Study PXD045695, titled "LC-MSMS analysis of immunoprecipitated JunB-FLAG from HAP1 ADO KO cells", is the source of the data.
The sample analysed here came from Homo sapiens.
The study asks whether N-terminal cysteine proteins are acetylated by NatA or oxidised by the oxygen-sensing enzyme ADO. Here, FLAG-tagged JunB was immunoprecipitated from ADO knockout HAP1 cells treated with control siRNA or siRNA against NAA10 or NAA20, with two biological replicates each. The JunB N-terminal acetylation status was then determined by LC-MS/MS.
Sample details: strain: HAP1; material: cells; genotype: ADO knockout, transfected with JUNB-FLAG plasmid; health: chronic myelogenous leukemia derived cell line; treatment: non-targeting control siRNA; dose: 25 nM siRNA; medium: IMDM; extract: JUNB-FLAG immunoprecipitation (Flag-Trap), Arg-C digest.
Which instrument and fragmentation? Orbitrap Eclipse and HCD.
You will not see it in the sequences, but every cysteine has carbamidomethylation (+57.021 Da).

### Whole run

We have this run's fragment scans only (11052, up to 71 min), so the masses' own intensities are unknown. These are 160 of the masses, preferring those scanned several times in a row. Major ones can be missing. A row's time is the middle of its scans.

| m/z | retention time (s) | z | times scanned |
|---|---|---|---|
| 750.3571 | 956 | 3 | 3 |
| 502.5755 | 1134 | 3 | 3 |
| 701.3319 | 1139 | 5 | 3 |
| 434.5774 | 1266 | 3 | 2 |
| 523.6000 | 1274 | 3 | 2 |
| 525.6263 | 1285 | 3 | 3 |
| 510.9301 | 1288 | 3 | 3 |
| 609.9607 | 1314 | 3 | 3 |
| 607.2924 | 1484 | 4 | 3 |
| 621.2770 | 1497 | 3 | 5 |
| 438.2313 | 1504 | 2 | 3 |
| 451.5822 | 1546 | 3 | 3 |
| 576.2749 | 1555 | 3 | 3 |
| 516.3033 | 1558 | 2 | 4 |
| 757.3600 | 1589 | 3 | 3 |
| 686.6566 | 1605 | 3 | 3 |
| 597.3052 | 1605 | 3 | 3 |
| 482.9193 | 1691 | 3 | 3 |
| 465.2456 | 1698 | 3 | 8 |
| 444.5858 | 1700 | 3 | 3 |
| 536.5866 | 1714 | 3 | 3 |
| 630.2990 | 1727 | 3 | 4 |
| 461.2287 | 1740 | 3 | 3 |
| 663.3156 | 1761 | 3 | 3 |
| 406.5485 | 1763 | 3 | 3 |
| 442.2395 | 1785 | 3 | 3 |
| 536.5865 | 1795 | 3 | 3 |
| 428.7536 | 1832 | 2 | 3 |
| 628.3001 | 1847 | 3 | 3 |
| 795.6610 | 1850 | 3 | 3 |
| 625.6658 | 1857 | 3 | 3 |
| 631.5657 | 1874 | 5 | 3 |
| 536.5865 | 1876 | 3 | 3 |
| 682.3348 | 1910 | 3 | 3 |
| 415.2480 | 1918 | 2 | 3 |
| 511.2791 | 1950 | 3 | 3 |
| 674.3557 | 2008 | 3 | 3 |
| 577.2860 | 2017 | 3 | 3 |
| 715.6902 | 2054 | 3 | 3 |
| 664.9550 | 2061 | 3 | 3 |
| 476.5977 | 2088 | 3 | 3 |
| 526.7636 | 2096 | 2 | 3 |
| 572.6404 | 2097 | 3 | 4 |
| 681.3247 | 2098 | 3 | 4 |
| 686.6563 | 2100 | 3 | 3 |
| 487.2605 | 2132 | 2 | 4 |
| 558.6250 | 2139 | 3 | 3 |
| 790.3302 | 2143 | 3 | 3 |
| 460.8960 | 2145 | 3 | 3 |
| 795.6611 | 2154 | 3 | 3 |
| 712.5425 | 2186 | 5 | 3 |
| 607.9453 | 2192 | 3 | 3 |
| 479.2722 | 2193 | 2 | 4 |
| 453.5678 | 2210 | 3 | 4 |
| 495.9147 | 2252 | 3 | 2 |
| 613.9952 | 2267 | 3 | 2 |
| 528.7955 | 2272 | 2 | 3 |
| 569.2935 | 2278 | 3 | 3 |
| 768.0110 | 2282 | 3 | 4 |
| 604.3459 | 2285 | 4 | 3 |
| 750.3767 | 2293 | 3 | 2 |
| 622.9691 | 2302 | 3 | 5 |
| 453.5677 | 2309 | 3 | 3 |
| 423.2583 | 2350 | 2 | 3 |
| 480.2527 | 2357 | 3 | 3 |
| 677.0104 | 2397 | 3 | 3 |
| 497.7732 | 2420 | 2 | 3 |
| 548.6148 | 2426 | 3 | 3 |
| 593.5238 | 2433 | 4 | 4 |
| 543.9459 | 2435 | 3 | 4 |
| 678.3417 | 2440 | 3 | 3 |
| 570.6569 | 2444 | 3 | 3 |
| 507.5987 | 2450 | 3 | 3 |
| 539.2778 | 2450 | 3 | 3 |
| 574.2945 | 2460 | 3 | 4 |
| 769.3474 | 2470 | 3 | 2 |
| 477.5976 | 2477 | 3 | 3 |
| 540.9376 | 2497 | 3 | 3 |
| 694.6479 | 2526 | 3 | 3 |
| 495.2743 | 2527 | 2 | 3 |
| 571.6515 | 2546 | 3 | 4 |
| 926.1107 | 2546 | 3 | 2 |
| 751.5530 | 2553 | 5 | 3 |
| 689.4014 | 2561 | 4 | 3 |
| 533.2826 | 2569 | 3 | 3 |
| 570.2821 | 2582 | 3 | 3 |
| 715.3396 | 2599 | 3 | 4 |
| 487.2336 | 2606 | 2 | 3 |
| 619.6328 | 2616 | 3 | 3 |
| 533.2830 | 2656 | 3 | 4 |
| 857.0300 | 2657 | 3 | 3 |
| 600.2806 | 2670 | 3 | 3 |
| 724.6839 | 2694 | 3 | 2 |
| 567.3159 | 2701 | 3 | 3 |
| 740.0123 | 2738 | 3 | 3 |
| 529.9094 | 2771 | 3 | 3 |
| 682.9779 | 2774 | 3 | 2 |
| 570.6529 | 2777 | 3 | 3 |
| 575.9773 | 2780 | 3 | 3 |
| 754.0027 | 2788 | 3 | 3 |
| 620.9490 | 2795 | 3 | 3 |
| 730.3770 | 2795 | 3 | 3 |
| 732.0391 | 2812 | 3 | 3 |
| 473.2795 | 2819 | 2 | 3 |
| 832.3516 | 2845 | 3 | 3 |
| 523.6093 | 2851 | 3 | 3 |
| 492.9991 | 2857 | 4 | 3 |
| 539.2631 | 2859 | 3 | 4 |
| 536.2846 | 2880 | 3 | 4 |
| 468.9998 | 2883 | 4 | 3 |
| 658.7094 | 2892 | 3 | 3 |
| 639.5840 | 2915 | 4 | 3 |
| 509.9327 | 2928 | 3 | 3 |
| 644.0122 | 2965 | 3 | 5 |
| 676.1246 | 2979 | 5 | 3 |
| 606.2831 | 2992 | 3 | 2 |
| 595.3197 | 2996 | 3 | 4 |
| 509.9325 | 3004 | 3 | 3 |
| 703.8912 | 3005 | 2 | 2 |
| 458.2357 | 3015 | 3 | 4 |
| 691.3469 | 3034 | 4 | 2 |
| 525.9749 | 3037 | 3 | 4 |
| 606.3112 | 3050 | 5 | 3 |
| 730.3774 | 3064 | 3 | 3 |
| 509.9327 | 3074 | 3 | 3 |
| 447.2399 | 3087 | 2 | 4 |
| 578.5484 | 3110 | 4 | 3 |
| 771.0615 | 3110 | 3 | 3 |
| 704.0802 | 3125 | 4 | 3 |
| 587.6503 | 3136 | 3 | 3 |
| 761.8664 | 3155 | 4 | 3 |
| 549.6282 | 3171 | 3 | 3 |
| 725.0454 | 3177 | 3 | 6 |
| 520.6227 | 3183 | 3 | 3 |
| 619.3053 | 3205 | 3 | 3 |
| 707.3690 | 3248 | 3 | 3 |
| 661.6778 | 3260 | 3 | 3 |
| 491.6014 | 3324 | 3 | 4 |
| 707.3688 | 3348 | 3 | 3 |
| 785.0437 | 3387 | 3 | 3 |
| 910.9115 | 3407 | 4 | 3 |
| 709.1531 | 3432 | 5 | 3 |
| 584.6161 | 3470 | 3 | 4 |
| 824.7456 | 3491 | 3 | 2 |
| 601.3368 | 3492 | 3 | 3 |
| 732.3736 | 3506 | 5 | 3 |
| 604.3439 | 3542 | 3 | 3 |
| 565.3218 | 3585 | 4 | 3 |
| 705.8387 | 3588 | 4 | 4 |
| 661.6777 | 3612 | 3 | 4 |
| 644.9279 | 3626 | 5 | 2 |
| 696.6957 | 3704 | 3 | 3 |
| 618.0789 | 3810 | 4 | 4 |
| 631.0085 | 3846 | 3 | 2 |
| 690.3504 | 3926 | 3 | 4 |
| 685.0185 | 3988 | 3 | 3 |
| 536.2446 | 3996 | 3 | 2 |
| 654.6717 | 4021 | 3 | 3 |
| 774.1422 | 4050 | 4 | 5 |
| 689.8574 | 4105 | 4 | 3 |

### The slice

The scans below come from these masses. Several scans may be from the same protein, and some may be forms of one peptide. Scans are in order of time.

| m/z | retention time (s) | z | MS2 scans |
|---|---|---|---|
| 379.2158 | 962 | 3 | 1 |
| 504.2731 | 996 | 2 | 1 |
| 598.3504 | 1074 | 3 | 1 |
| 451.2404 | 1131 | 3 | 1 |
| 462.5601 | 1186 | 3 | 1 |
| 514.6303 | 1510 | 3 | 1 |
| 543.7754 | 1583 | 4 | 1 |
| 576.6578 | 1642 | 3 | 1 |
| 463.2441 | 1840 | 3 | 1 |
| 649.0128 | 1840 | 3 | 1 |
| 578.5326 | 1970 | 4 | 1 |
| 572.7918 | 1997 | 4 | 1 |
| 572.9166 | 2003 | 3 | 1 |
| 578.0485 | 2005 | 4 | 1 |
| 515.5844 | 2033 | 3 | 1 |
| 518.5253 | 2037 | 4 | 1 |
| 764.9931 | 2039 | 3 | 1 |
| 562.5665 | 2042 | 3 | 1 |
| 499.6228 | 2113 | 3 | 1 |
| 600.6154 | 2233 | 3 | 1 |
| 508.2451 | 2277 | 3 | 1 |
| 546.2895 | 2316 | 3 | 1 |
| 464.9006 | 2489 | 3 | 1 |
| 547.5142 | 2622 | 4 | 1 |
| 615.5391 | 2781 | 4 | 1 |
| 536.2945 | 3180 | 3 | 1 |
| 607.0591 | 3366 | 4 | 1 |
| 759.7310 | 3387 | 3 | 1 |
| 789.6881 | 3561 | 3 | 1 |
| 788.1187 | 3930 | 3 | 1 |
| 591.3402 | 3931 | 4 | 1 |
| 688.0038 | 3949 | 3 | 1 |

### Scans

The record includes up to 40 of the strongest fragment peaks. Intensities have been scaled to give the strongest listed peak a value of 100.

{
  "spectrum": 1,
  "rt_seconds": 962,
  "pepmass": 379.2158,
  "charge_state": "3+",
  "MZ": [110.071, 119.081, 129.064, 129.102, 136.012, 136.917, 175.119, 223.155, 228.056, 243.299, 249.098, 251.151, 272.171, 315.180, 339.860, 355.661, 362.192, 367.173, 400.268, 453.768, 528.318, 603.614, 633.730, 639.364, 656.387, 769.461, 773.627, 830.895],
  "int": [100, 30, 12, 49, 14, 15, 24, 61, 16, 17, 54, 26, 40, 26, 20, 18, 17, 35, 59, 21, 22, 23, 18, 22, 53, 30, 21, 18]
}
Peptide: TQHIQQPRK [99%]
Source protein: Death-associated protein 1 (DAP, P51397)
Peak labels: 400.27: y3; 528.32: y4; 656.39: y5; 769.46: y6; 453.77: y7++; 367.17: b3; 129.10: y1-H2O; 639.36: y5-NH3; 110.07: H immonium

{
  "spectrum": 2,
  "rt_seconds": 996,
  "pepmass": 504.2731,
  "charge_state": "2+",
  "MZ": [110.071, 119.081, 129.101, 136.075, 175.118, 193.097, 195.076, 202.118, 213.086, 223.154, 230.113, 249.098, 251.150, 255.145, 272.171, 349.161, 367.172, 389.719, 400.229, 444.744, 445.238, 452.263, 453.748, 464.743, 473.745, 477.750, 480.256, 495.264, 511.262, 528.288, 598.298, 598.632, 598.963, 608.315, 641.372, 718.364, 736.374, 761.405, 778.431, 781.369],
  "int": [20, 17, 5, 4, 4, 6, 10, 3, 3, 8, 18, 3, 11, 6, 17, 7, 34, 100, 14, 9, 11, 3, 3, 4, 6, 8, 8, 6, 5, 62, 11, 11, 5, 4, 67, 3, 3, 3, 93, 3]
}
Relative to scan 1, this peptide measures about 128.09 Da lighter. Shared peaks include that scan's b3. Shifted by that mass, divided by the ion's charge: that scan's y3 to 272.17 (y2 here), y4 to 400.23 (y3 here), y5 to 528.29 (y4 here), y6 to 641.37 (y5 here), y7++ to 389.72 (y6++ here).
Peptide: TQHIQQPR [99%]
Source protein: Death-associated protein 1 (DAP, P51397)
Peak labels: 175.12: y1; 272.17: y2; 400.23: y3; 528.29: y4; 641.37: y5; 778.43: y6; 389.72: y6++; 453.75: y7++; 230.11: b2; 367.17: b3; 480.26: b4; 608.32: b5; 736.37: b6; 255.15: y2-NH3; 511.26: y4-NH3; 761.41: y6-NH3; 445.24: y7-NH3++; 213.09: b2-NH3; 349.16: b3-H2O; 718.36: b6-H2O; 202.12: a2; 452.26: a4; 495.26: precursor-H2O++; 223.15: int HI-CO; 251.15: int HI; 110.07: H immonium

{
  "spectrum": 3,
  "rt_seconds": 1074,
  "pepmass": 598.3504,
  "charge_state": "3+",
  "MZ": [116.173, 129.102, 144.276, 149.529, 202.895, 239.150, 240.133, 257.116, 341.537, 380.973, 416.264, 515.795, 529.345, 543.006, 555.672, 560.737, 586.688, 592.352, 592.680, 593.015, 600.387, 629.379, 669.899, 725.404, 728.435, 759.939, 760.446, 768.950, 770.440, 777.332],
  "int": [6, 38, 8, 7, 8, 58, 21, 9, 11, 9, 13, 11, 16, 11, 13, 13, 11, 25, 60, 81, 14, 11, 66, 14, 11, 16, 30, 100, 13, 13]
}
Peptide: QKPTPKQKEQAIGAIR [90%]
Source protein: UPF0488 protein C8orf33 (C8orf33, Q9H7E9)
Peak labels: 416.26: y4; 529.35: y5; 600.39: y6; 669.90: y12++; 768.95: y14++; 555.67: y15+++; 759.94: y14-H2O++; 239.15: b2-H2O; 240.13: b2-NH3; 592.35: precursor-H2O+++; 592.68: precursor-NH3+++; 593.02: precursor-NH3+++ isotope

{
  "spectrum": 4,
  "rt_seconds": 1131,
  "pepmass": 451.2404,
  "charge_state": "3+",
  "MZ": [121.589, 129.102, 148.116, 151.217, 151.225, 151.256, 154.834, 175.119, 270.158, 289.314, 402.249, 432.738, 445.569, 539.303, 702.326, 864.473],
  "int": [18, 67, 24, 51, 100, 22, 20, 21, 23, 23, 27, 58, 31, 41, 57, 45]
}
Peptide: KASSNPDLHLNR [90%]
Source protein: Tetratricopeptide repeat protein 5 (TTC5, Q8N0Z6)
Peak labels: 175.12: y1; 402.25: y3; 539.30: y4; 270.16: y4++; 864.47: y7; 432.74: y7++; 445.57: precursor-NH3+++

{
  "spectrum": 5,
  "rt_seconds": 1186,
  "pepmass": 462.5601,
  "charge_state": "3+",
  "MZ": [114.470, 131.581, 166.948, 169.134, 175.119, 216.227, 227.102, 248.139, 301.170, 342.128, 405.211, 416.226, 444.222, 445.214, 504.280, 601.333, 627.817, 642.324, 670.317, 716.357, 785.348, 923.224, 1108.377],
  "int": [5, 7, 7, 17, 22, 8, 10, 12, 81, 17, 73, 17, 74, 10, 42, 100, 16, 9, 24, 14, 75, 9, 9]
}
Peptide: ARSEPEDPVTER [99%]
Source protein: Chitobiosyldiphosphodolichol beta-mannosyltransferase (ALG1, Q9BT22)
Peak labels: 175.12: y1; 405.21: y3; 504.28: y4; 601.33: y5; 301.17: y5++; 716.36: y6; 444.22: b4; 670.32: b6; 785.35: b7; 416.23: a4; 642.32: a6; 227.10: int EP

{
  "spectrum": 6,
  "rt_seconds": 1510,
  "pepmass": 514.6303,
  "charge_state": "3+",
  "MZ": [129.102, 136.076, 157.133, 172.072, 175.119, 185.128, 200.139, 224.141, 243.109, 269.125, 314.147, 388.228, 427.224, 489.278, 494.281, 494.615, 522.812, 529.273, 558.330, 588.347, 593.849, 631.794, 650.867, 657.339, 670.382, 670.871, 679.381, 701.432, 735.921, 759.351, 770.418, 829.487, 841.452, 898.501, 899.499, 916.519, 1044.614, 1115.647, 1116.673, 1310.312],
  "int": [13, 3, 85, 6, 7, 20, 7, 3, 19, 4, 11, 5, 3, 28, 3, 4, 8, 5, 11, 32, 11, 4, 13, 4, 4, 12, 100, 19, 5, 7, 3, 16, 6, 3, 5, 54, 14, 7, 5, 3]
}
Peptide: AIGNAAKSQIVTNVR [99%]
Source protein: Heat shock 70 kDa protein 4L (HSPA4L, O95757)
Peak labels: 175.12: y1; 388.23: y3; 489.28: y4; 588.35: y5; 701.43: y6; 829.49: y7; 916.52: y8; 1044.61: y9; 522.81: y9++; 1115.65: y10; 558.33: y10++; 593.85: y11++; 650.87: y12++; 679.38: y13++; 735.92: y14++; 185.13: b2; 427.22: b5; 841.45: b9; 898.50: y8-H2O; 899.50: y8-NH3; 670.38: y13-H2O++; 670.87: y13-NH3++; 224.14: b3-H2O; 157.13: a2; 172.07: int GN; 200.14: int AK; 243.11: int GNA; 314.15: int GNAA

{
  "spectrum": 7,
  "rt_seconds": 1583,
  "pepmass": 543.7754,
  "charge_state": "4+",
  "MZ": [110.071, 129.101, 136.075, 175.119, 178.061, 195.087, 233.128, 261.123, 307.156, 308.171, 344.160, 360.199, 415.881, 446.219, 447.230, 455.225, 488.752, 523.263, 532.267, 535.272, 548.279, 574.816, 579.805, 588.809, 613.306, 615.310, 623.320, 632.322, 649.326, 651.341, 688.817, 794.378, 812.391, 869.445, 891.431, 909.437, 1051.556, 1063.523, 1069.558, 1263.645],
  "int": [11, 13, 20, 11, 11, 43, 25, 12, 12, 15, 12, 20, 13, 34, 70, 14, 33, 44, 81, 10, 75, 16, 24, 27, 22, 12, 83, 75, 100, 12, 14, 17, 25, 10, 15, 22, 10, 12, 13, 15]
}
Peptide: GHLSRPEAQSLSPYTTSANR [99%]
Source protein: Metastasis-associated protein MTA2 (MTA2, O94776)
Peak labels: 175.12: y1; 360.20: y3; 447.23: y4; 548.28: y5; 649.33: y6; 812.39: y7; 909.44: y8; 455.23: y8++; 195.09: b2; 308.17: b3; 488.75: b9++; 1063.52: b10; 532.27: b10++; 588.81: b11++; 1263.65: b12; 632.32: b12++; 794.38: y7-H2O; 891.43: y8-H2O; 446.22: y8-H2O++; 523.26: b10-H2O++; 579.81: b11-H2O++; 623.32: b12-H2O++; 233.13: int PY-CO; 261.12: int PY; 110.07: H immonium; 136.08: Y immonium

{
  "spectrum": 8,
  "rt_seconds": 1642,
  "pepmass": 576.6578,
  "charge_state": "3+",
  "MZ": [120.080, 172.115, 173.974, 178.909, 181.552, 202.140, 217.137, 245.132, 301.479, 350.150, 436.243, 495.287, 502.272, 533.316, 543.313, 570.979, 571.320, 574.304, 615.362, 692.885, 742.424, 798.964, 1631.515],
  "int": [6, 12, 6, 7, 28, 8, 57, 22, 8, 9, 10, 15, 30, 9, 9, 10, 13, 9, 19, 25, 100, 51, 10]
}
Peptide: MLVQRKDELLQQAR [90%]
Source protein: E3 ubiquitin-protein ligase AMFR (AMFR, Q9UKV5)
Peak labels: 502.27: y4; 615.36: y5; 692.89: y11++; 742.42: y12++; 495.29: y12+++; 798.96: y13++; 245.13: b2; 436.24: b7++; 217.14: a2; 570.98: precursor-NH3+++

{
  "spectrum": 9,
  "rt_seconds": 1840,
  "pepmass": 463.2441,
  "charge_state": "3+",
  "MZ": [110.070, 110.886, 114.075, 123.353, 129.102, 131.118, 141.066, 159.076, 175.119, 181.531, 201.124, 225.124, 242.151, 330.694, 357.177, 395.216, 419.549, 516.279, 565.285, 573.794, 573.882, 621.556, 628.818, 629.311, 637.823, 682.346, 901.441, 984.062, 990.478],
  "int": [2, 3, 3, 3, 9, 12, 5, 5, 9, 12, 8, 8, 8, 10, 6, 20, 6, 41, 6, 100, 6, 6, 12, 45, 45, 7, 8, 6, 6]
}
Peptide: LQDIEERISER [99%]
Source protein: RNA-binding protein 41 (RBM41, Q96IZ5)
Peak labels: 175.12: y1; 330.69: y5++; 395.22: y6++; 516.28: y8++; 573.79: y9++; 637.82: y10++; 242.15: b2; 357.18: b3; 901.44: y7-NH3; 565.29: y9-NH3++; 628.82: y10-H2O++; 629.31: y10-NH3++; 225.12: b2-NH3; 201.12: int IS

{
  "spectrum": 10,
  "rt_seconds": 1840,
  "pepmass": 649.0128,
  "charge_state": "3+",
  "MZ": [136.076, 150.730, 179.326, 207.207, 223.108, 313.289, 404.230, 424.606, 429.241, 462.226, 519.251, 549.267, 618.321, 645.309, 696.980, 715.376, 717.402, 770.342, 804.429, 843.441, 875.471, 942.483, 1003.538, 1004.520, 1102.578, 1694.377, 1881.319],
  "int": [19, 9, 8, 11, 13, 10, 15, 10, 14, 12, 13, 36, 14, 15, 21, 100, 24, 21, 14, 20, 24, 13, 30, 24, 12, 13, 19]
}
Peptide: ALRAAAYSAQVQPVDGATR [99%]
Source protein: UPF0488 protein C8orf33 (C8orf33, Q9H7E9)
Peak labels: 404.23: y4; 519.25: y5; 618.32: y6; 715.38: y7; 843.44: y8; 942.48: y9; 717.40: b7; 804.43: b8; 875.47: b9; 1003.54: b10; 1102.58: b11; 429.24: b9-H2O++; 136.08: Y immonium

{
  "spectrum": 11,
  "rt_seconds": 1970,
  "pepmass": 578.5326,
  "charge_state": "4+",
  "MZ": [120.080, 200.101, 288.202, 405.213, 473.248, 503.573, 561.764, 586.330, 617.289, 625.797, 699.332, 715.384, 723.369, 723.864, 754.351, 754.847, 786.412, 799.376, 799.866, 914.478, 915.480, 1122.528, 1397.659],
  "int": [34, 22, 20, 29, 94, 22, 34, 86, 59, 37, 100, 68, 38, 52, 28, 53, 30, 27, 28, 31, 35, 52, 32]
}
Peptide: RTSQIEAQFQSDCQKVTER [90%]
Source protein: Ninein (NIN, Q8N4C6)
Peak labels: 405.21: y3; 1122.53: y9; 561.76: y9++; 625.80: y10++; 1397.66: y11; 699.33: y11++; 473.25: b4; 586.33: b5; 715.38: b6; 786.41: b7; 914.48: b8; 617.29: y10-NH3++; 754.35: y12-H2O++; 754.85: y12-NH3++; 120.08: F immonium; 915.48: b8 isotope

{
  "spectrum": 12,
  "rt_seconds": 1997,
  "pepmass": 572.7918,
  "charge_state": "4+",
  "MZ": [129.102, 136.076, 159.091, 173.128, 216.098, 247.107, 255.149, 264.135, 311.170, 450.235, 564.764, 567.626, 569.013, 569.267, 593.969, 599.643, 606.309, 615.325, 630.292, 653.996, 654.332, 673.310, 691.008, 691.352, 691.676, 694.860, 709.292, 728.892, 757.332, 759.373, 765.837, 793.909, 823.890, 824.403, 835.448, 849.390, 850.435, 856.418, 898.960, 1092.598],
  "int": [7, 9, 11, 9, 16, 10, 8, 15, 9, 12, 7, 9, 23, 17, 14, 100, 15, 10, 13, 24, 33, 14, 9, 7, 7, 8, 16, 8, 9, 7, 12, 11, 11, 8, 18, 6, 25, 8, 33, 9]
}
Peptide: LSQYPNENLHSAVTKACLSR [90%]
Source protein: von Willebrand factor A domain-containing protein 8 (VWA8, A3KMH1)
Peak labels: 606.31: y5; 835.45: y7; 1092.60: y10; 615.33: y11++; 728.89: y13++; 850.44: y15++; 898.96: y16++; 599.64: y16+++; 654.00: y17+++; 311.17: b3-H2O; 173.13: a2; 216.10: int SQ; 136.08: Y immonium; 654.33: y17+++ isotope

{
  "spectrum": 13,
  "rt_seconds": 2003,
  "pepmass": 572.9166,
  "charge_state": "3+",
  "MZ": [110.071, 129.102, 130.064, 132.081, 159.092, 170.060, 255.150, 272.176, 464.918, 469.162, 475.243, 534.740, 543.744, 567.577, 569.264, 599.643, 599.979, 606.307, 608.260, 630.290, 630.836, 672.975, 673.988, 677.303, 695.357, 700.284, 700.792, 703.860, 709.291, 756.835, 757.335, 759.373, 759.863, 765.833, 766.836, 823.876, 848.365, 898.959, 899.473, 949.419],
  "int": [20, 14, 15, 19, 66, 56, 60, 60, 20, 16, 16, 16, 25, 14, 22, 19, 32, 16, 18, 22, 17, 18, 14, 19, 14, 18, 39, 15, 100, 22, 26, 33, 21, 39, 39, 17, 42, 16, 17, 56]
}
Peptide: WLSDEHTGNSDNWR [99%]
Source protein: Terminal uridylyltransferase 7 (TUT7, Q5VYS8)
Peak labels: 475.24: y3; 677.30: y5; 848.37: y7; 949.42: y8; 543.74: y9++; 608.26: y10++; 709.29: y12++; 765.83: y13++; 534.74: y9-H2O++; 700.28: y12-H2O++; 756.84: y13-H2O++; 272.18: a2; 110.07: H immonium; 159.09: W immonium; 757.34: y13-H2O++ isotope

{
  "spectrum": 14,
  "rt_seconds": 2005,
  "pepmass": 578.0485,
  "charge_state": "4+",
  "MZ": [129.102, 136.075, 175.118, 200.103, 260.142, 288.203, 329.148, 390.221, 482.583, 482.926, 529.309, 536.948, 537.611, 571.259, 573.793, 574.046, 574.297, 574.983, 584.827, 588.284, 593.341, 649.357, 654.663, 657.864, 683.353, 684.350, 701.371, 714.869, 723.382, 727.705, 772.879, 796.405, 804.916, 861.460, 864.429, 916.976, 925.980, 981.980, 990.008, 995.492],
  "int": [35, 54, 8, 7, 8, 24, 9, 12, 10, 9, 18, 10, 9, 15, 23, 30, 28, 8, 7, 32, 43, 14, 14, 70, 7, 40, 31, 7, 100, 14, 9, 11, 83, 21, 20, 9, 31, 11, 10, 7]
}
Peptide: KMAQELYMEQKNERLELR [99%]
Source protein: Eukaryotic translation initiation factor 3 subunit B (EIF3B, P55884)
Peak labels: 175.12: y1; 288.20: y2; 529.31: y8++; 593.34: y9++; 657.86: y10++; 723.38: y11++; 482.58: y11+++; 804.92: y12++; 536.95: y12+++; 861.46: y13++; 925.98: y14++; 990.01: y15++; 727.71: y17+++; 260.14: b2; 588.28: b5; 701.37: b6; 864.43: b7; 584.83: y9-NH3++; 649.36: y10-NH3++; 714.87: y11-NH3++; 796.41: y12-NH3++; 916.98: y14-H2O++; 571.26: b5-NH3; 683.35: b6-H2O; 684.35: b6-NH3; 573.79: precursor-NH3++++; 200.10: int AQ; 329.15: int AQE; 136.08: Y immonium; 574.05: precursor-NH3++++ isotope; 574.30: precursor-NH3++++ 2nd isotope

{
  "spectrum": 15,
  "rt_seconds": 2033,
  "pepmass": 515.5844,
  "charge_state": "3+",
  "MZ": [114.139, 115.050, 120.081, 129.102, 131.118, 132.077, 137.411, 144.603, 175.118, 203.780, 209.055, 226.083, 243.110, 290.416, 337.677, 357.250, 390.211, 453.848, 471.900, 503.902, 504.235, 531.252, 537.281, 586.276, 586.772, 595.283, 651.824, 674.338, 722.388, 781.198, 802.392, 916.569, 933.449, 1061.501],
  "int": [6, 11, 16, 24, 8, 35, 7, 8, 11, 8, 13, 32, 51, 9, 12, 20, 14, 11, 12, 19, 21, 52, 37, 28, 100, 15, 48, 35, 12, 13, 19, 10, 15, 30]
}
Peptide: NQLQGAMQHFSQR [99%]
Source protein: NEDD4-like E3 ubiquitin-protein ligase WWP2 (WWP2, O00308)
Peak labels: 175.12: y1; 390.21: y3; 537.28: y4; 674.34: y5; 337.68: y5++; 802.39: y6; 933.45: y7; 1061.50: y9; 531.25: y9++; 595.28: y10++; 651.82: y11++; 243.11: b2; 586.28: y10-H2O++; 586.77: y10-NH3++; 226.08: b2-NH3; 120.08: F immonium

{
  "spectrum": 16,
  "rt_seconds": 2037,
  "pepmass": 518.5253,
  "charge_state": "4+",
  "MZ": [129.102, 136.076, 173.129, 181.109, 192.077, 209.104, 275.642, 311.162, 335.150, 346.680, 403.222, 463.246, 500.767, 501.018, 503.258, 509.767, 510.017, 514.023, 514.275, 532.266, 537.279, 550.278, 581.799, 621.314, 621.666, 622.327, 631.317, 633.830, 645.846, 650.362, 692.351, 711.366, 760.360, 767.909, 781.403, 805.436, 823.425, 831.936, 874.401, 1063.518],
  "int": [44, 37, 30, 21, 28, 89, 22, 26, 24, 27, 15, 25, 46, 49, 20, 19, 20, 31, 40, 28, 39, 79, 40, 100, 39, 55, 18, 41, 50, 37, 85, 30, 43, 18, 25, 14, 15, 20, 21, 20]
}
Peptide: AHSIQIMKVEEIAASKCR [99%]
Source protein: Large ribosomal subunit protein eL20 (RPL18A, Q02543)
Peak labels: 335.15: y2; 463.25: y3; 550.28: y4; 275.64: y4++; 621.31: y5; 311.16: y5++; 692.35: y6; 346.68: y6++; 805.44: y7; 403.22: y7++; 1063.52: y9; 532.27: y9++; 581.80: y10++; 645.85: y11++; 711.37: y12++; 767.91: y13++; 831.94: y14++; 621.67: y16+++; 500.77: y17++++; 209.10: b2; 537.28: b5; 650.36: b6; 781.40: b7; 633.83: b11++; 823.43: y14-NH3++; 181.11: a2; 514.02: precursor-H2O++++; 514.28: precursor-NH3++++; 501.02: y17++++ isotope

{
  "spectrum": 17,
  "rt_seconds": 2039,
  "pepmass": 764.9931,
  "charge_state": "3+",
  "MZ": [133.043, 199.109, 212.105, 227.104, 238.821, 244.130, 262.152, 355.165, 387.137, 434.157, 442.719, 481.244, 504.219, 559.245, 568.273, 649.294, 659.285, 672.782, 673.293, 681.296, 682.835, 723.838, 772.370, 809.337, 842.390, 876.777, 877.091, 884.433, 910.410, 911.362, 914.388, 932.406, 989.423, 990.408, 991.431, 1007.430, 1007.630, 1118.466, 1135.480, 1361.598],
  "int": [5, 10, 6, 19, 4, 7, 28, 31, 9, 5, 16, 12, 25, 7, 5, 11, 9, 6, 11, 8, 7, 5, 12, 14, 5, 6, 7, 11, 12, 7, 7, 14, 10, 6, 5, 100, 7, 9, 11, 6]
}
Peptide: NPSTVCLCPEQPTCSNADSR [90%]
Source protein: UPF0488 protein C8orf33 (C8orf33, Q9H7E9)
Peak labels: 262.15: y2; 649.29: y6; 1007.43: y9; 504.22: y9++; 1135.48: y10; 1361.60: y12; 681.30: y12++; 212.11: b2; 659.29: b6; 772.37: b7; 932.41: b8; 989.42: y9-H2O; 990.41: y9-NH3; 1118.47: y10-NH3; 559.25: y10-H2O++; 672.78: y12-NH3++; 809.34: y14-NH3++; 481.24: b5-H2O; 914.39: b8-H2O; 199.11: int PT; 227.10: int PE; 355.17: int PEQ; 387.14: int CPE; 434.16: int CLC; 133.04: C(cam) immonium

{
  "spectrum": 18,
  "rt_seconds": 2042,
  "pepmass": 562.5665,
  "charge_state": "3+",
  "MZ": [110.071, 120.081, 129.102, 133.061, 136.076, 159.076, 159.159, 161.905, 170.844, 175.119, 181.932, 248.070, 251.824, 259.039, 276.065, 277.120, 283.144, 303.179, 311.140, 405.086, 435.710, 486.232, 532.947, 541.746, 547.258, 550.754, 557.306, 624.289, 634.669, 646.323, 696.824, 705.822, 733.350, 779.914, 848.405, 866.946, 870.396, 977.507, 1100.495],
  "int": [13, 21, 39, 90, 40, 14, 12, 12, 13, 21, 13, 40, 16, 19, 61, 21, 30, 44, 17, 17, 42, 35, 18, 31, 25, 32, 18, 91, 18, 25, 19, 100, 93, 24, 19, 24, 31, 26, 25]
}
Peptide: DCYFETHSVEDAGR [99%]
Source protein: Tetratricopeptide repeat protein 5 (TTC5, Q8N0Z6)
Peak labels: 175.12: y1; 303.18: y3; 646.32: y6; 733.35: y7; 435.71: y8++; 486.23: y9++; 1100.50: y10; 550.75: y10++; 624.29: y11++; 705.82: y12++; 276.07: b2; 541.75: y10-H2O++; 696.82: y12-H2O++; 248.07: a2; 277.12: int FE; 283.14: int YF-CO; 311.14: int YF; 110.07: H immonium; 120.08: F immonium; 136.08: Y immonium

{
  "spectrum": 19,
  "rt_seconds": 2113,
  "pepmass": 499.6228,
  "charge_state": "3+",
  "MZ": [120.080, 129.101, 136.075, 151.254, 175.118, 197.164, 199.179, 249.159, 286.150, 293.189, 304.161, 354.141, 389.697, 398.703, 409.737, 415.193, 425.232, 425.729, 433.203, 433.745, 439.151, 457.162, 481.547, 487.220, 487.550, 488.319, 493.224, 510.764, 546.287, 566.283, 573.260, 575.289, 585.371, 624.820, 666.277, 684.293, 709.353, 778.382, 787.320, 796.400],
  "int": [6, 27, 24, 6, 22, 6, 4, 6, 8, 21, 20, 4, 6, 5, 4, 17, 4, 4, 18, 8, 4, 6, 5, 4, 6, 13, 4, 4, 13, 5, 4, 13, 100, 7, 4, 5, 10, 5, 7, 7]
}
Peptide: QNQKLNSVPSILR [90%]
Source protein: Serine/threonine-protein phosphatase 4 regulatory subunit 3B (PPP4R3B, Q5MIZ7)
Peak labels: 175.12: y1; 488.32: y4; 585.37: y5; 293.19: y5++; 354.14: b3-NH3; 709.35: b6-NH3; 796.40: b7-NH3; 398.70: b7-NH3++

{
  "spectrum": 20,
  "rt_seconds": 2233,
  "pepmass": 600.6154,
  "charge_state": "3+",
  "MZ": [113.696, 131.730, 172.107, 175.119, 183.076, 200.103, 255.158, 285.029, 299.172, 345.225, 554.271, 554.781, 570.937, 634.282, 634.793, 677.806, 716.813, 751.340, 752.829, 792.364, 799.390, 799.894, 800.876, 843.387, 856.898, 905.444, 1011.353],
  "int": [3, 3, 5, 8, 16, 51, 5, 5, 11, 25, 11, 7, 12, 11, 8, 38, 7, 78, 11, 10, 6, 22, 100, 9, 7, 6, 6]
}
Peptide: AQVFSCPACRYDLGR [99%]
Source protein: E3 ubiquitin-protein ligase UHRF1 (UHRF1, Q96T88)
Peak labels: 175.12: y1; 345.23: y3; 554.27: y9++; 634.28: y10++; 677.81: y11++; 751.34: y12++; 800.88: y13++; 200.10: b2; 299.17: b3; 792.36: y13-NH3++; 183.08: b2-NH3; 843.39: b8-H2O; 172.11: a2

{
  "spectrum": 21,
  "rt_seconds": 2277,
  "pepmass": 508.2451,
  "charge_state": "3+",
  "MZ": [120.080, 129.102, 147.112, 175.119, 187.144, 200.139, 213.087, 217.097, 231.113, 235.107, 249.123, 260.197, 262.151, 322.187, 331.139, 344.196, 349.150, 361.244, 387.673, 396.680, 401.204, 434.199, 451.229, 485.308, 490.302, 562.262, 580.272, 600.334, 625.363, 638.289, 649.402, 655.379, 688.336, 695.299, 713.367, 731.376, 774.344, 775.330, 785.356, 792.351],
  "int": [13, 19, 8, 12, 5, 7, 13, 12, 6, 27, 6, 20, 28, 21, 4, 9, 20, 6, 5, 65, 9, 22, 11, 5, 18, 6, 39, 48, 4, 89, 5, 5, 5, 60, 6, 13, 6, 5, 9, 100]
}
Peptide: AKATLDMPDEEFR [99%]
Source protein: UPF0488 protein C8orf33 (C8orf33, Q9H7E9)
Peak labels: 175.12: y1; 322.19: y2; 451.23: y3; 580.27: y4; 695.30: y5; 792.35: y6; 396.68: y6++; 200.14: b2; 485.31: b5; 600.33: b6; 731.38: b7; 434.20: y3-NH3; 562.26: y4-H2O; 774.34: y6-H2O; 775.33: y6-NH3; 387.67: y6-H2O++; 713.37: b7-H2O; 213.09: int PD; 401.20: int ATLD; 120.08: F immonium

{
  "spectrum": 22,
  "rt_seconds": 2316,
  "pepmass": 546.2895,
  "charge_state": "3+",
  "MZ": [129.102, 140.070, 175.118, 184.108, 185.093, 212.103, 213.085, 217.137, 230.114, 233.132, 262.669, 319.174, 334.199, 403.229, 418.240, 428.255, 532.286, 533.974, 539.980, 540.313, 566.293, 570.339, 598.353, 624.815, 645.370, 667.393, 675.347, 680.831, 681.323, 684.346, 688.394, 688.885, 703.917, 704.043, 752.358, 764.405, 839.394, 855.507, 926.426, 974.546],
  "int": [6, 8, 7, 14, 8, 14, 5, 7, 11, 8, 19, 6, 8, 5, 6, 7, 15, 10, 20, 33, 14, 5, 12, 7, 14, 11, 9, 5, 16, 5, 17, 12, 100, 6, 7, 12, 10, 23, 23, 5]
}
Peptide: IEKNILSSADYVER [99%]
Source protein: Syntaxin-4 (STX4, Q12846)
Peak labels: 175.12: y1; 403.23: y3; 566.29: y4; 681.32: y5; 752.36: y6; 839.39: y7; 926.43: y8; 598.35: b5; 624.82: y11-H2O++

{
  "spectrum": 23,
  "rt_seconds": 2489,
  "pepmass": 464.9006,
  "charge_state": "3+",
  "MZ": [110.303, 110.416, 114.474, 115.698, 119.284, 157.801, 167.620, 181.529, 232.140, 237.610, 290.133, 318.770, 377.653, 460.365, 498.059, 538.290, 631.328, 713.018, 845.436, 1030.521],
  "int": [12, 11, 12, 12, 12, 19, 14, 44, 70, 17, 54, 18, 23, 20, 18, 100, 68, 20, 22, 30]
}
Peptide: MWIQVRTMDGR [90%]
Source protein: E3 ubiquitin-protein ligase UHRF1 (UHRF1, Q96T88)
Peak labels: 232.14: y2; 290.13: y5++; 538.29: y9++; 631.33: y10++

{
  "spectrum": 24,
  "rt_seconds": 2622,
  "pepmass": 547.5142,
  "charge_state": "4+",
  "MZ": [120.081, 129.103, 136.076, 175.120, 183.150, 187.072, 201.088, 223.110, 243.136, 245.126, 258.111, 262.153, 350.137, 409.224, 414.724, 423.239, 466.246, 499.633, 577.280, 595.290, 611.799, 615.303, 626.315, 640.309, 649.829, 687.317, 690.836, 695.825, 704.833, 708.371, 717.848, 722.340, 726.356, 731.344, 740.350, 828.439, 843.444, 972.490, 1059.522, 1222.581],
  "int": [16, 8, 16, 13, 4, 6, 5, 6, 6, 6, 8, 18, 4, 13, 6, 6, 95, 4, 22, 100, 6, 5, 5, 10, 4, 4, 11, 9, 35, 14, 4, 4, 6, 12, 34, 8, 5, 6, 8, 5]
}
Peptide: ATLHKYEESYGEALEGFSR [99%]
Source protein: Tetratricopeptide repeat protein 5 (TTC5, Q8N0Z6)
Peak labels: 175.12: y1; 262.15: y2; 409.22: y3; 466.25: y4; 595.29: y5; 708.37: y6; 423.24: b4; 843.44: b7; 972.49: b8; 1059.52: b9; 1222.58: b10; 611.80: b10++; 640.31: b11++; 704.83: b12++; 740.35: b13++; 245.13: y2-NH3; 577.28: y5-H2O; 695.83: b12-H2O++; 731.34: b13-H2O++; 187.07: int GE; 201.09: int EA; 243.14: int LE; 258.11: int GEA; 350.14: int YGE; 120.08: F immonium; 136.08: Y immonium

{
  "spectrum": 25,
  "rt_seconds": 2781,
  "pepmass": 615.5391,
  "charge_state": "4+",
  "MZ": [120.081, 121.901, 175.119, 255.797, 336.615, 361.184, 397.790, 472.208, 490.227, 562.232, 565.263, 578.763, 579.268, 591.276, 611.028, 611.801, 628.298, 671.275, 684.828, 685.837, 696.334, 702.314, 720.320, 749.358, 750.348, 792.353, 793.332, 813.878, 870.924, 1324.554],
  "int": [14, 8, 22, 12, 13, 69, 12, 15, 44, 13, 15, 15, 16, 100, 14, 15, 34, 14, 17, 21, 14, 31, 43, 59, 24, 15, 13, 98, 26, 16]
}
Peptide: VNSCVKSDEHVLEELETEGER [99%]
Source protein: RNA-binding protein 41 (RBM41, Q96IZ5)
Peak labels: 175.12: y1; 361.18: y3; 490.23: y4; 591.28: y5; 720.32: y6; 578.76: b10++; 628.30: b11++; 684.83: b12++; 749.36: b13++; 813.88: b14++; 702.31: y6-H2O; 579.27: b10++ isotope

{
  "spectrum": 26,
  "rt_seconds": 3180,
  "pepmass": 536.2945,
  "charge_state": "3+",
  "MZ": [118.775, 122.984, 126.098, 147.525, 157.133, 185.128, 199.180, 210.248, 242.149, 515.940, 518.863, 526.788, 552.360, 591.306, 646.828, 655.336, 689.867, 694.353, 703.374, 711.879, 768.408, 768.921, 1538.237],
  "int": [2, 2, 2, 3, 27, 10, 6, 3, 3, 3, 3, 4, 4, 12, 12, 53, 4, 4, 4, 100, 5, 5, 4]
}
Peptide: ALLQEQFRREGFL [90%]
Source protein: ATP-binding cassette sub-family F member 3 (ABCF3, Q9NUQ8)
Peak labels: 526.79: y8++; 591.31: y9++; 655.34: y10++; 711.88: y11++; 768.41: y12++; 185.13: b2; 646.83: y10-NH3++; 703.37: y11-NH3++; 157.13: a2; 242.15: int LQ

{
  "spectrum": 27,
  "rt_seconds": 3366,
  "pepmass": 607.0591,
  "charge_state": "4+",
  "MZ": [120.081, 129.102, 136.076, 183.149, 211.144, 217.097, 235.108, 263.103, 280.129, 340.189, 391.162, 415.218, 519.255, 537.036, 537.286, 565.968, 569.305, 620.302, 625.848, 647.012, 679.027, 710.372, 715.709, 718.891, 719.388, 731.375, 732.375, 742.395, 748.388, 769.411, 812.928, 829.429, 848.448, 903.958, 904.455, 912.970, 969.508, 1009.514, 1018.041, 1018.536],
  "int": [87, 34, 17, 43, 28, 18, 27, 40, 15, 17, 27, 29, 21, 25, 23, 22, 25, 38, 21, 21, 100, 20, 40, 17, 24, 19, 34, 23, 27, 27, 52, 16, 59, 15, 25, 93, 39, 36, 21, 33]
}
Peptide: FDQPLEASTWLKNFKTTNER [99%]
Source protein: Small ribosomal subunit protein mS29 (DAP3, P51398)
Peak labels: 519.26: y4; 620.30: y5; 748.39: y6; 1009.51: y8; 569.31: y9++; 625.85: y10++; 718.89: y11++; 769.41: y12++; 812.93: y13++; 848.45: y14++; 565.97: y14+++; 912.97: y15++; 969.51: y16++; 1018.04: y17++; 679.03: y17+++; 263.10: b2; 391.16: b3; 731.38: y6-NH3; 710.37: y11-NH3++; 903.96: y15-H2O++; 904.46: y15-NH3++; 235.11: a2; 183.15: int PL-CO; 211.14: int PL; 340.19: int PLE; 120.08: F immonium; 719.39: y11++ isotope; 1018.54: y17++ isotope

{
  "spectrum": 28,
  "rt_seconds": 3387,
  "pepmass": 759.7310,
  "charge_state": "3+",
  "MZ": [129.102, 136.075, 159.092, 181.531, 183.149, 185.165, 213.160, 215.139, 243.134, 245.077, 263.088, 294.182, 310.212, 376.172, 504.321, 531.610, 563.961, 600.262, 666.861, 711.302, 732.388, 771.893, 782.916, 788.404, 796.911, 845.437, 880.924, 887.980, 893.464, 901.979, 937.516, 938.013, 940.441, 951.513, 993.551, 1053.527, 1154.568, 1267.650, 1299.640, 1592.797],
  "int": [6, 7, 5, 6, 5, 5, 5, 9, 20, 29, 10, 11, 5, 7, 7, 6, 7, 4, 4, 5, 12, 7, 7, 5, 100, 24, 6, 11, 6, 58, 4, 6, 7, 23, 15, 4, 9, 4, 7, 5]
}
Peptide: PPVPLPAPSHPASTNEPIVLED [90%]
Source protein: Metastasis-associated protein MTA2 (MTA2, O94776)
Peak labels: 263.09: y2; 376.17: y3; 294.18: b3; 504.32: b5; 993.55: b10; 732.39: b15++; 796.91: b16++; 845.44: b17++; 901.98: b18++; 951.51: b19++; 245.08: y2-H2O; 893.46: b18-NH3++; 185.17: int IV-CO; 213.16: int IV; 215.14: int LE-CO; 243.13: int LE; 310.21: int VPL; 600.26: int PASTNE

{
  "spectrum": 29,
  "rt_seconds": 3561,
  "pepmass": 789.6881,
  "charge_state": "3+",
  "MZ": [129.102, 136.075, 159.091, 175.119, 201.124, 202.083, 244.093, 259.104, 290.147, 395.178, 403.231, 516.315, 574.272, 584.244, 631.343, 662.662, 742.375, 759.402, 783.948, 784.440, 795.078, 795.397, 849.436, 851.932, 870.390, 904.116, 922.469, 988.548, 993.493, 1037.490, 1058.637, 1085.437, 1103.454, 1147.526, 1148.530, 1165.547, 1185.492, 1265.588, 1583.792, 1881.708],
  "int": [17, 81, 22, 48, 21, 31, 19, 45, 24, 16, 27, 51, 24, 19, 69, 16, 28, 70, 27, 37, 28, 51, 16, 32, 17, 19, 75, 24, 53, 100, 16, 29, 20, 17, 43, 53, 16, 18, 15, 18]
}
Peptide: SNGMWAHSMTVQDYQDLIDR [99%]
Source protein: Arginyl-tRNA--protein transferase 1 (ATE1, O95260)
Peak labels: 175.12: y1; 290.15: y2; 403.23: y3; 516.32: y4; 631.34: y5; 759.40: y6; 922.47: y7; 1037.49: y8; 1165.55: y9; 202.08: b2; 259.10: b3; 1103.45: b10; 742.38: y6-NH3; 1148.53: y9-NH3; 574.27: y9-H2O++; 1085.44: b10-H2O; 1185.49: b11-NH3; 201.12: int TV; 244.09: int QD; 136.08: Y immonium; 159.09: W immonium

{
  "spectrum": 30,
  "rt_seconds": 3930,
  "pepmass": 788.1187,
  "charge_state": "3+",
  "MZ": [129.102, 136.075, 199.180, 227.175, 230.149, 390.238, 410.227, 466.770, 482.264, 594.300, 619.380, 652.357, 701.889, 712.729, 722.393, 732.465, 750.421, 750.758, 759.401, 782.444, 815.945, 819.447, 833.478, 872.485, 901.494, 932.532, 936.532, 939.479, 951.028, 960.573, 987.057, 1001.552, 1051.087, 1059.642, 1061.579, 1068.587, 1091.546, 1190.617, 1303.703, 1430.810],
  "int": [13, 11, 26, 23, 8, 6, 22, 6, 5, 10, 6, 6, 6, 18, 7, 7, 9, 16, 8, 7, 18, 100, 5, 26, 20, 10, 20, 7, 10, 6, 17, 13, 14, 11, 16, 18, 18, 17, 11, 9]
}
Peptide: ILYTKILDVLEEIPKNAAYR [99%]
Source protein: NADH dehydrogenase [ubiquinone] 1 alpha subcomplex subunit 5 (NDUFA5, Q16718)
Peak labels: 594.30: y5; 722.39: y6; 819.45: y7; 410.23: y7++; 932.53: y8; 466.77: y8++; 1061.58: y9; 1190.62: y10; 1303.70: y11; 652.36: y11++; 701.89: y12++; 759.40: y13++; 815.95: y14++; 872.49: y15++; 936.53: y16++; 987.06: y17++; 1068.59: y18++; 712.73: y18+++; 750.42: y19+++; 227.18: b2; 390.24: b3; 619.38: b5; 732.47: b6; 960.57: b8; 1059.64: b9; 1430.81: b12; 199.18: a2; 782.44: precursor-NH3+++; 230.15: int TK; 136.08: Y immonium; 750.76: y19+++ isotope

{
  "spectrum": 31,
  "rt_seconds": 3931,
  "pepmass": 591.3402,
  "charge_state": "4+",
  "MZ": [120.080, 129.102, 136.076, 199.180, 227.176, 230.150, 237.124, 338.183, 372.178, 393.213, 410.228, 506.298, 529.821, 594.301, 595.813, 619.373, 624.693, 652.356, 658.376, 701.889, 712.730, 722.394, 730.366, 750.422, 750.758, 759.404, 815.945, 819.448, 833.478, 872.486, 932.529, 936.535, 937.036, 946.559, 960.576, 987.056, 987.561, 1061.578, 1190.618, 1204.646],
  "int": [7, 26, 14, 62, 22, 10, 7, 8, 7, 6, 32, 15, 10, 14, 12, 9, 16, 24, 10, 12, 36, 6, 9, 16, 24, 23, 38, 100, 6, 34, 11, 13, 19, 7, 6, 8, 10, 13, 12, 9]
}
The same neutral mass as scan 30, at another charge and at about the same time. The peaks in common include that scan's y12++, y13++, y14++, y15++, y16++, y17++, y18+++ and y19+++.
Peptide: ILYTKILDVLEEIPKNAAYR [99%]
Source protein: NADH dehydrogenase [ubiquinone] 1 alpha subcomplex subunit 5 (NDUFA5, Q16718)
Peak labels: 338.18: y2; 594.30: y5; 722.39: y6; 819.45: y7; 410.23: y7++; 932.53: y8; 1061.58: y9; 1190.62: y10; 595.81: y10++; 652.36: y11++; 701.89: y12++; 759.40: y13++; 815.95: y14++; 872.49: y15++; 936.54: y16++; 624.69: y16+++; 987.06: y17++; 658.38: y17+++; 712.73: y18+++; 750.42: y19+++; 227.18: b2; 960.58: b8; 199.18: a2; 230.15: int TK; 372.18: int LEE; 393.21: int YTK; 506.30: int LYTK; 136.08: Y immonium; 750.76: y19+++ isotope; 937.04: y16++ isotope; 987.56: y17++ isotope

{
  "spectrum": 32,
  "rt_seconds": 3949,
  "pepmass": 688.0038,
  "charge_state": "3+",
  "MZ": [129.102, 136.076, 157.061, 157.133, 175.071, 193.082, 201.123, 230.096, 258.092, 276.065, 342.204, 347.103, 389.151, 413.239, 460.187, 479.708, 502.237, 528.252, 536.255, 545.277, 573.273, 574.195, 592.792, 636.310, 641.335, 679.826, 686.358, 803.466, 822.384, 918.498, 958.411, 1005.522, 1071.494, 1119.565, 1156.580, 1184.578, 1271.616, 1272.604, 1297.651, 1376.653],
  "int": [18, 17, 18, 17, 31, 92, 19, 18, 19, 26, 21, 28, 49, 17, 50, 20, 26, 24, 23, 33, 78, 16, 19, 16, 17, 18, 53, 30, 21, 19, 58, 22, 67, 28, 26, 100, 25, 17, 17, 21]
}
Peptide: LACDLLPCNSDLRDLLSS [99%]
Source protein: Ankyrin repeat domain-containing protein 39 (ANKRD39, Q53RE8)
Peak labels: 193.08: y2; 803.47: y7; 918.50: y8; 1005.52: y9; 1119.57: y10; 1376.65: y12; 460.19: b4; 573.27: b5; 686.36: b6; 822.38: b14++; 175.07: y2-H2O; 679.83: y12-H2O++; 157.13: a2; 545.28: a5; 342.20: int DLL; 347.10: int ACD; 389.15: int CDL; 502.24: int CDLL; 574.20: int PCNSD

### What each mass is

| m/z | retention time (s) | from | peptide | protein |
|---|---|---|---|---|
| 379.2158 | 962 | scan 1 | TQHIQQPRK | DAP |
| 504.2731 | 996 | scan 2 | TQHIQQPR | DAP |
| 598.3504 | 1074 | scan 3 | QKPTPKQKEQAIGAIR | C8orf33 |
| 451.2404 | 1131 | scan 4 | KASSNPDLHLNR | TTC5 |
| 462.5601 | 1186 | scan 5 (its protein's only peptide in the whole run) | ARSEPEDPVTER | ALG1 (rests on one peptide) |
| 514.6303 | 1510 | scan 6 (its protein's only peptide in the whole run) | AIGNAAKSQIVTNVR | HSPA4L (rests on one peptide) |
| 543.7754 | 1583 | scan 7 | GHLSRPEAQSLSPYTTSANR | MTA2 |
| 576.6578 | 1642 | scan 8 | MLVQRKDELLQQAR | AMFR |
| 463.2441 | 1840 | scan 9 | LQDIEERISER | RBM41 |
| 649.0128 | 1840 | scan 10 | ALRAAAYSAQVQPVDGATR | C8orf33 |
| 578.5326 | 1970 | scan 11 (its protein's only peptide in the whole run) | RTSQIEAQFQSDCQKVTER | NIN (rests on one peptide) |
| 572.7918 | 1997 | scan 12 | LSQYPNENLHSAVTKACLSR | VWA8 |
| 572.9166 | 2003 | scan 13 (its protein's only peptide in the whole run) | WLSDEHTGNSDNWR | TUT7 (rests on one peptide) |
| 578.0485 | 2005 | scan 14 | KMAQELYMEQKNERLELR | EIF3B |
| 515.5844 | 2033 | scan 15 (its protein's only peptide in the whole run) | NQLQGAMQHFSQR | WWP2 (rests on one peptide) |
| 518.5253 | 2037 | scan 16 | AHSIQIMKVEEIAASKCR | RPL18A |
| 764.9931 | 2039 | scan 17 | NPSTVCLCPEQPTCSNADSR | C8orf33 |
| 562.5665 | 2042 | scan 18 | DCYFETHSVEDAGR | TTC5 |
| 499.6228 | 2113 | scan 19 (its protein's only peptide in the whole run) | QNQKLNSVPSILR | PPP4R3B (rests on one peptide) |
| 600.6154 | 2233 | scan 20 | AQVFSCPACRYDLGR | UHRF1 |
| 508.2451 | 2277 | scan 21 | AKATLDMPDEEFR | C8orf33 |
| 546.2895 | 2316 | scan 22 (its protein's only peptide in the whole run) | IEKNILSSADYVER | STX4 (rests on one peptide) |
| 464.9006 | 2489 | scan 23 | MWIQVRTMDGR | UHRF1 |
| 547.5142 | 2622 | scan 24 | ATLHKYEESYGEALEGFSR | TTC5 |
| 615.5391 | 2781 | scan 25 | VNSCVKSDEHVLEELETEGER | RBM41 |
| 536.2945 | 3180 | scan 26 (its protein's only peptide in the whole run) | ALLQEQFRREGFL | ABCF3 (rests on one peptide) |
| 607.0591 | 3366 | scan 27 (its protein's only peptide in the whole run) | FDQPLEASTWLKNFKTTNER | DAP3 (rests on one peptide) |
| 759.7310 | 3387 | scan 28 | PPVPLPAPSHPASTNEPIVLED | MTA2 |
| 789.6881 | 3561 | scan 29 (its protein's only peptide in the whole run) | SNGMWAHSMTVQDYQDLIDR | ATE1 (rests on one peptide) |
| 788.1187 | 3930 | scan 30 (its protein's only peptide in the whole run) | ILYTKILDVLEEIPKNAAYR | NDUFA5 (rests on one peptide) |
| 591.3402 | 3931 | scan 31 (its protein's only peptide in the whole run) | ILYTKILDVLEEIPKNAAYR | NDUFA5 (rests on one peptide) |
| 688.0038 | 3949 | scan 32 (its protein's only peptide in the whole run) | LACDLLPCNSDLRDLLSS | ANKRD39 (rests on one peptide) |

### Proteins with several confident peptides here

- Scans 1 and 2: 2 peptides of Death-associated protein 1 (DAP, P51397). These scans cover residues 94-102 of its 102 residues.
- Scans 3, 10, 17 and 21: 4 peptides of UPF0488 protein C8orf33 (C8orf33, Q9H7E9). These scans cover residues 37-56, 128-143, 180-198 and 213-225 of its 229 residues.
- Scans 4, 18 and 24: 3 peptides of Tetratricopeptide repeat protein 5 (TTC5, Q8N0Z6). These scans cover residues 28-41 and 219-249 of its 440 residues.
- Scans 7 and 28: 2 peptides of Metastasis-associated protein MTA2 (MTA2, O94776). These scans cover residues 424-443 and 647-668 of its 668 residues.
- Scans 9 and 25: 2 peptides of RNA-binding protein 41 (RBM41, Q96IZ5). These scans cover residues 4-24 and 121-131 of its 413 residues.
- Scans 20 and 23: 2 peptides of E3 ubiquitin-protein ligase UHRF1 (UHRF1, Q96T88). These scans cover residues 1-11 and 754-768 of its 793 residues.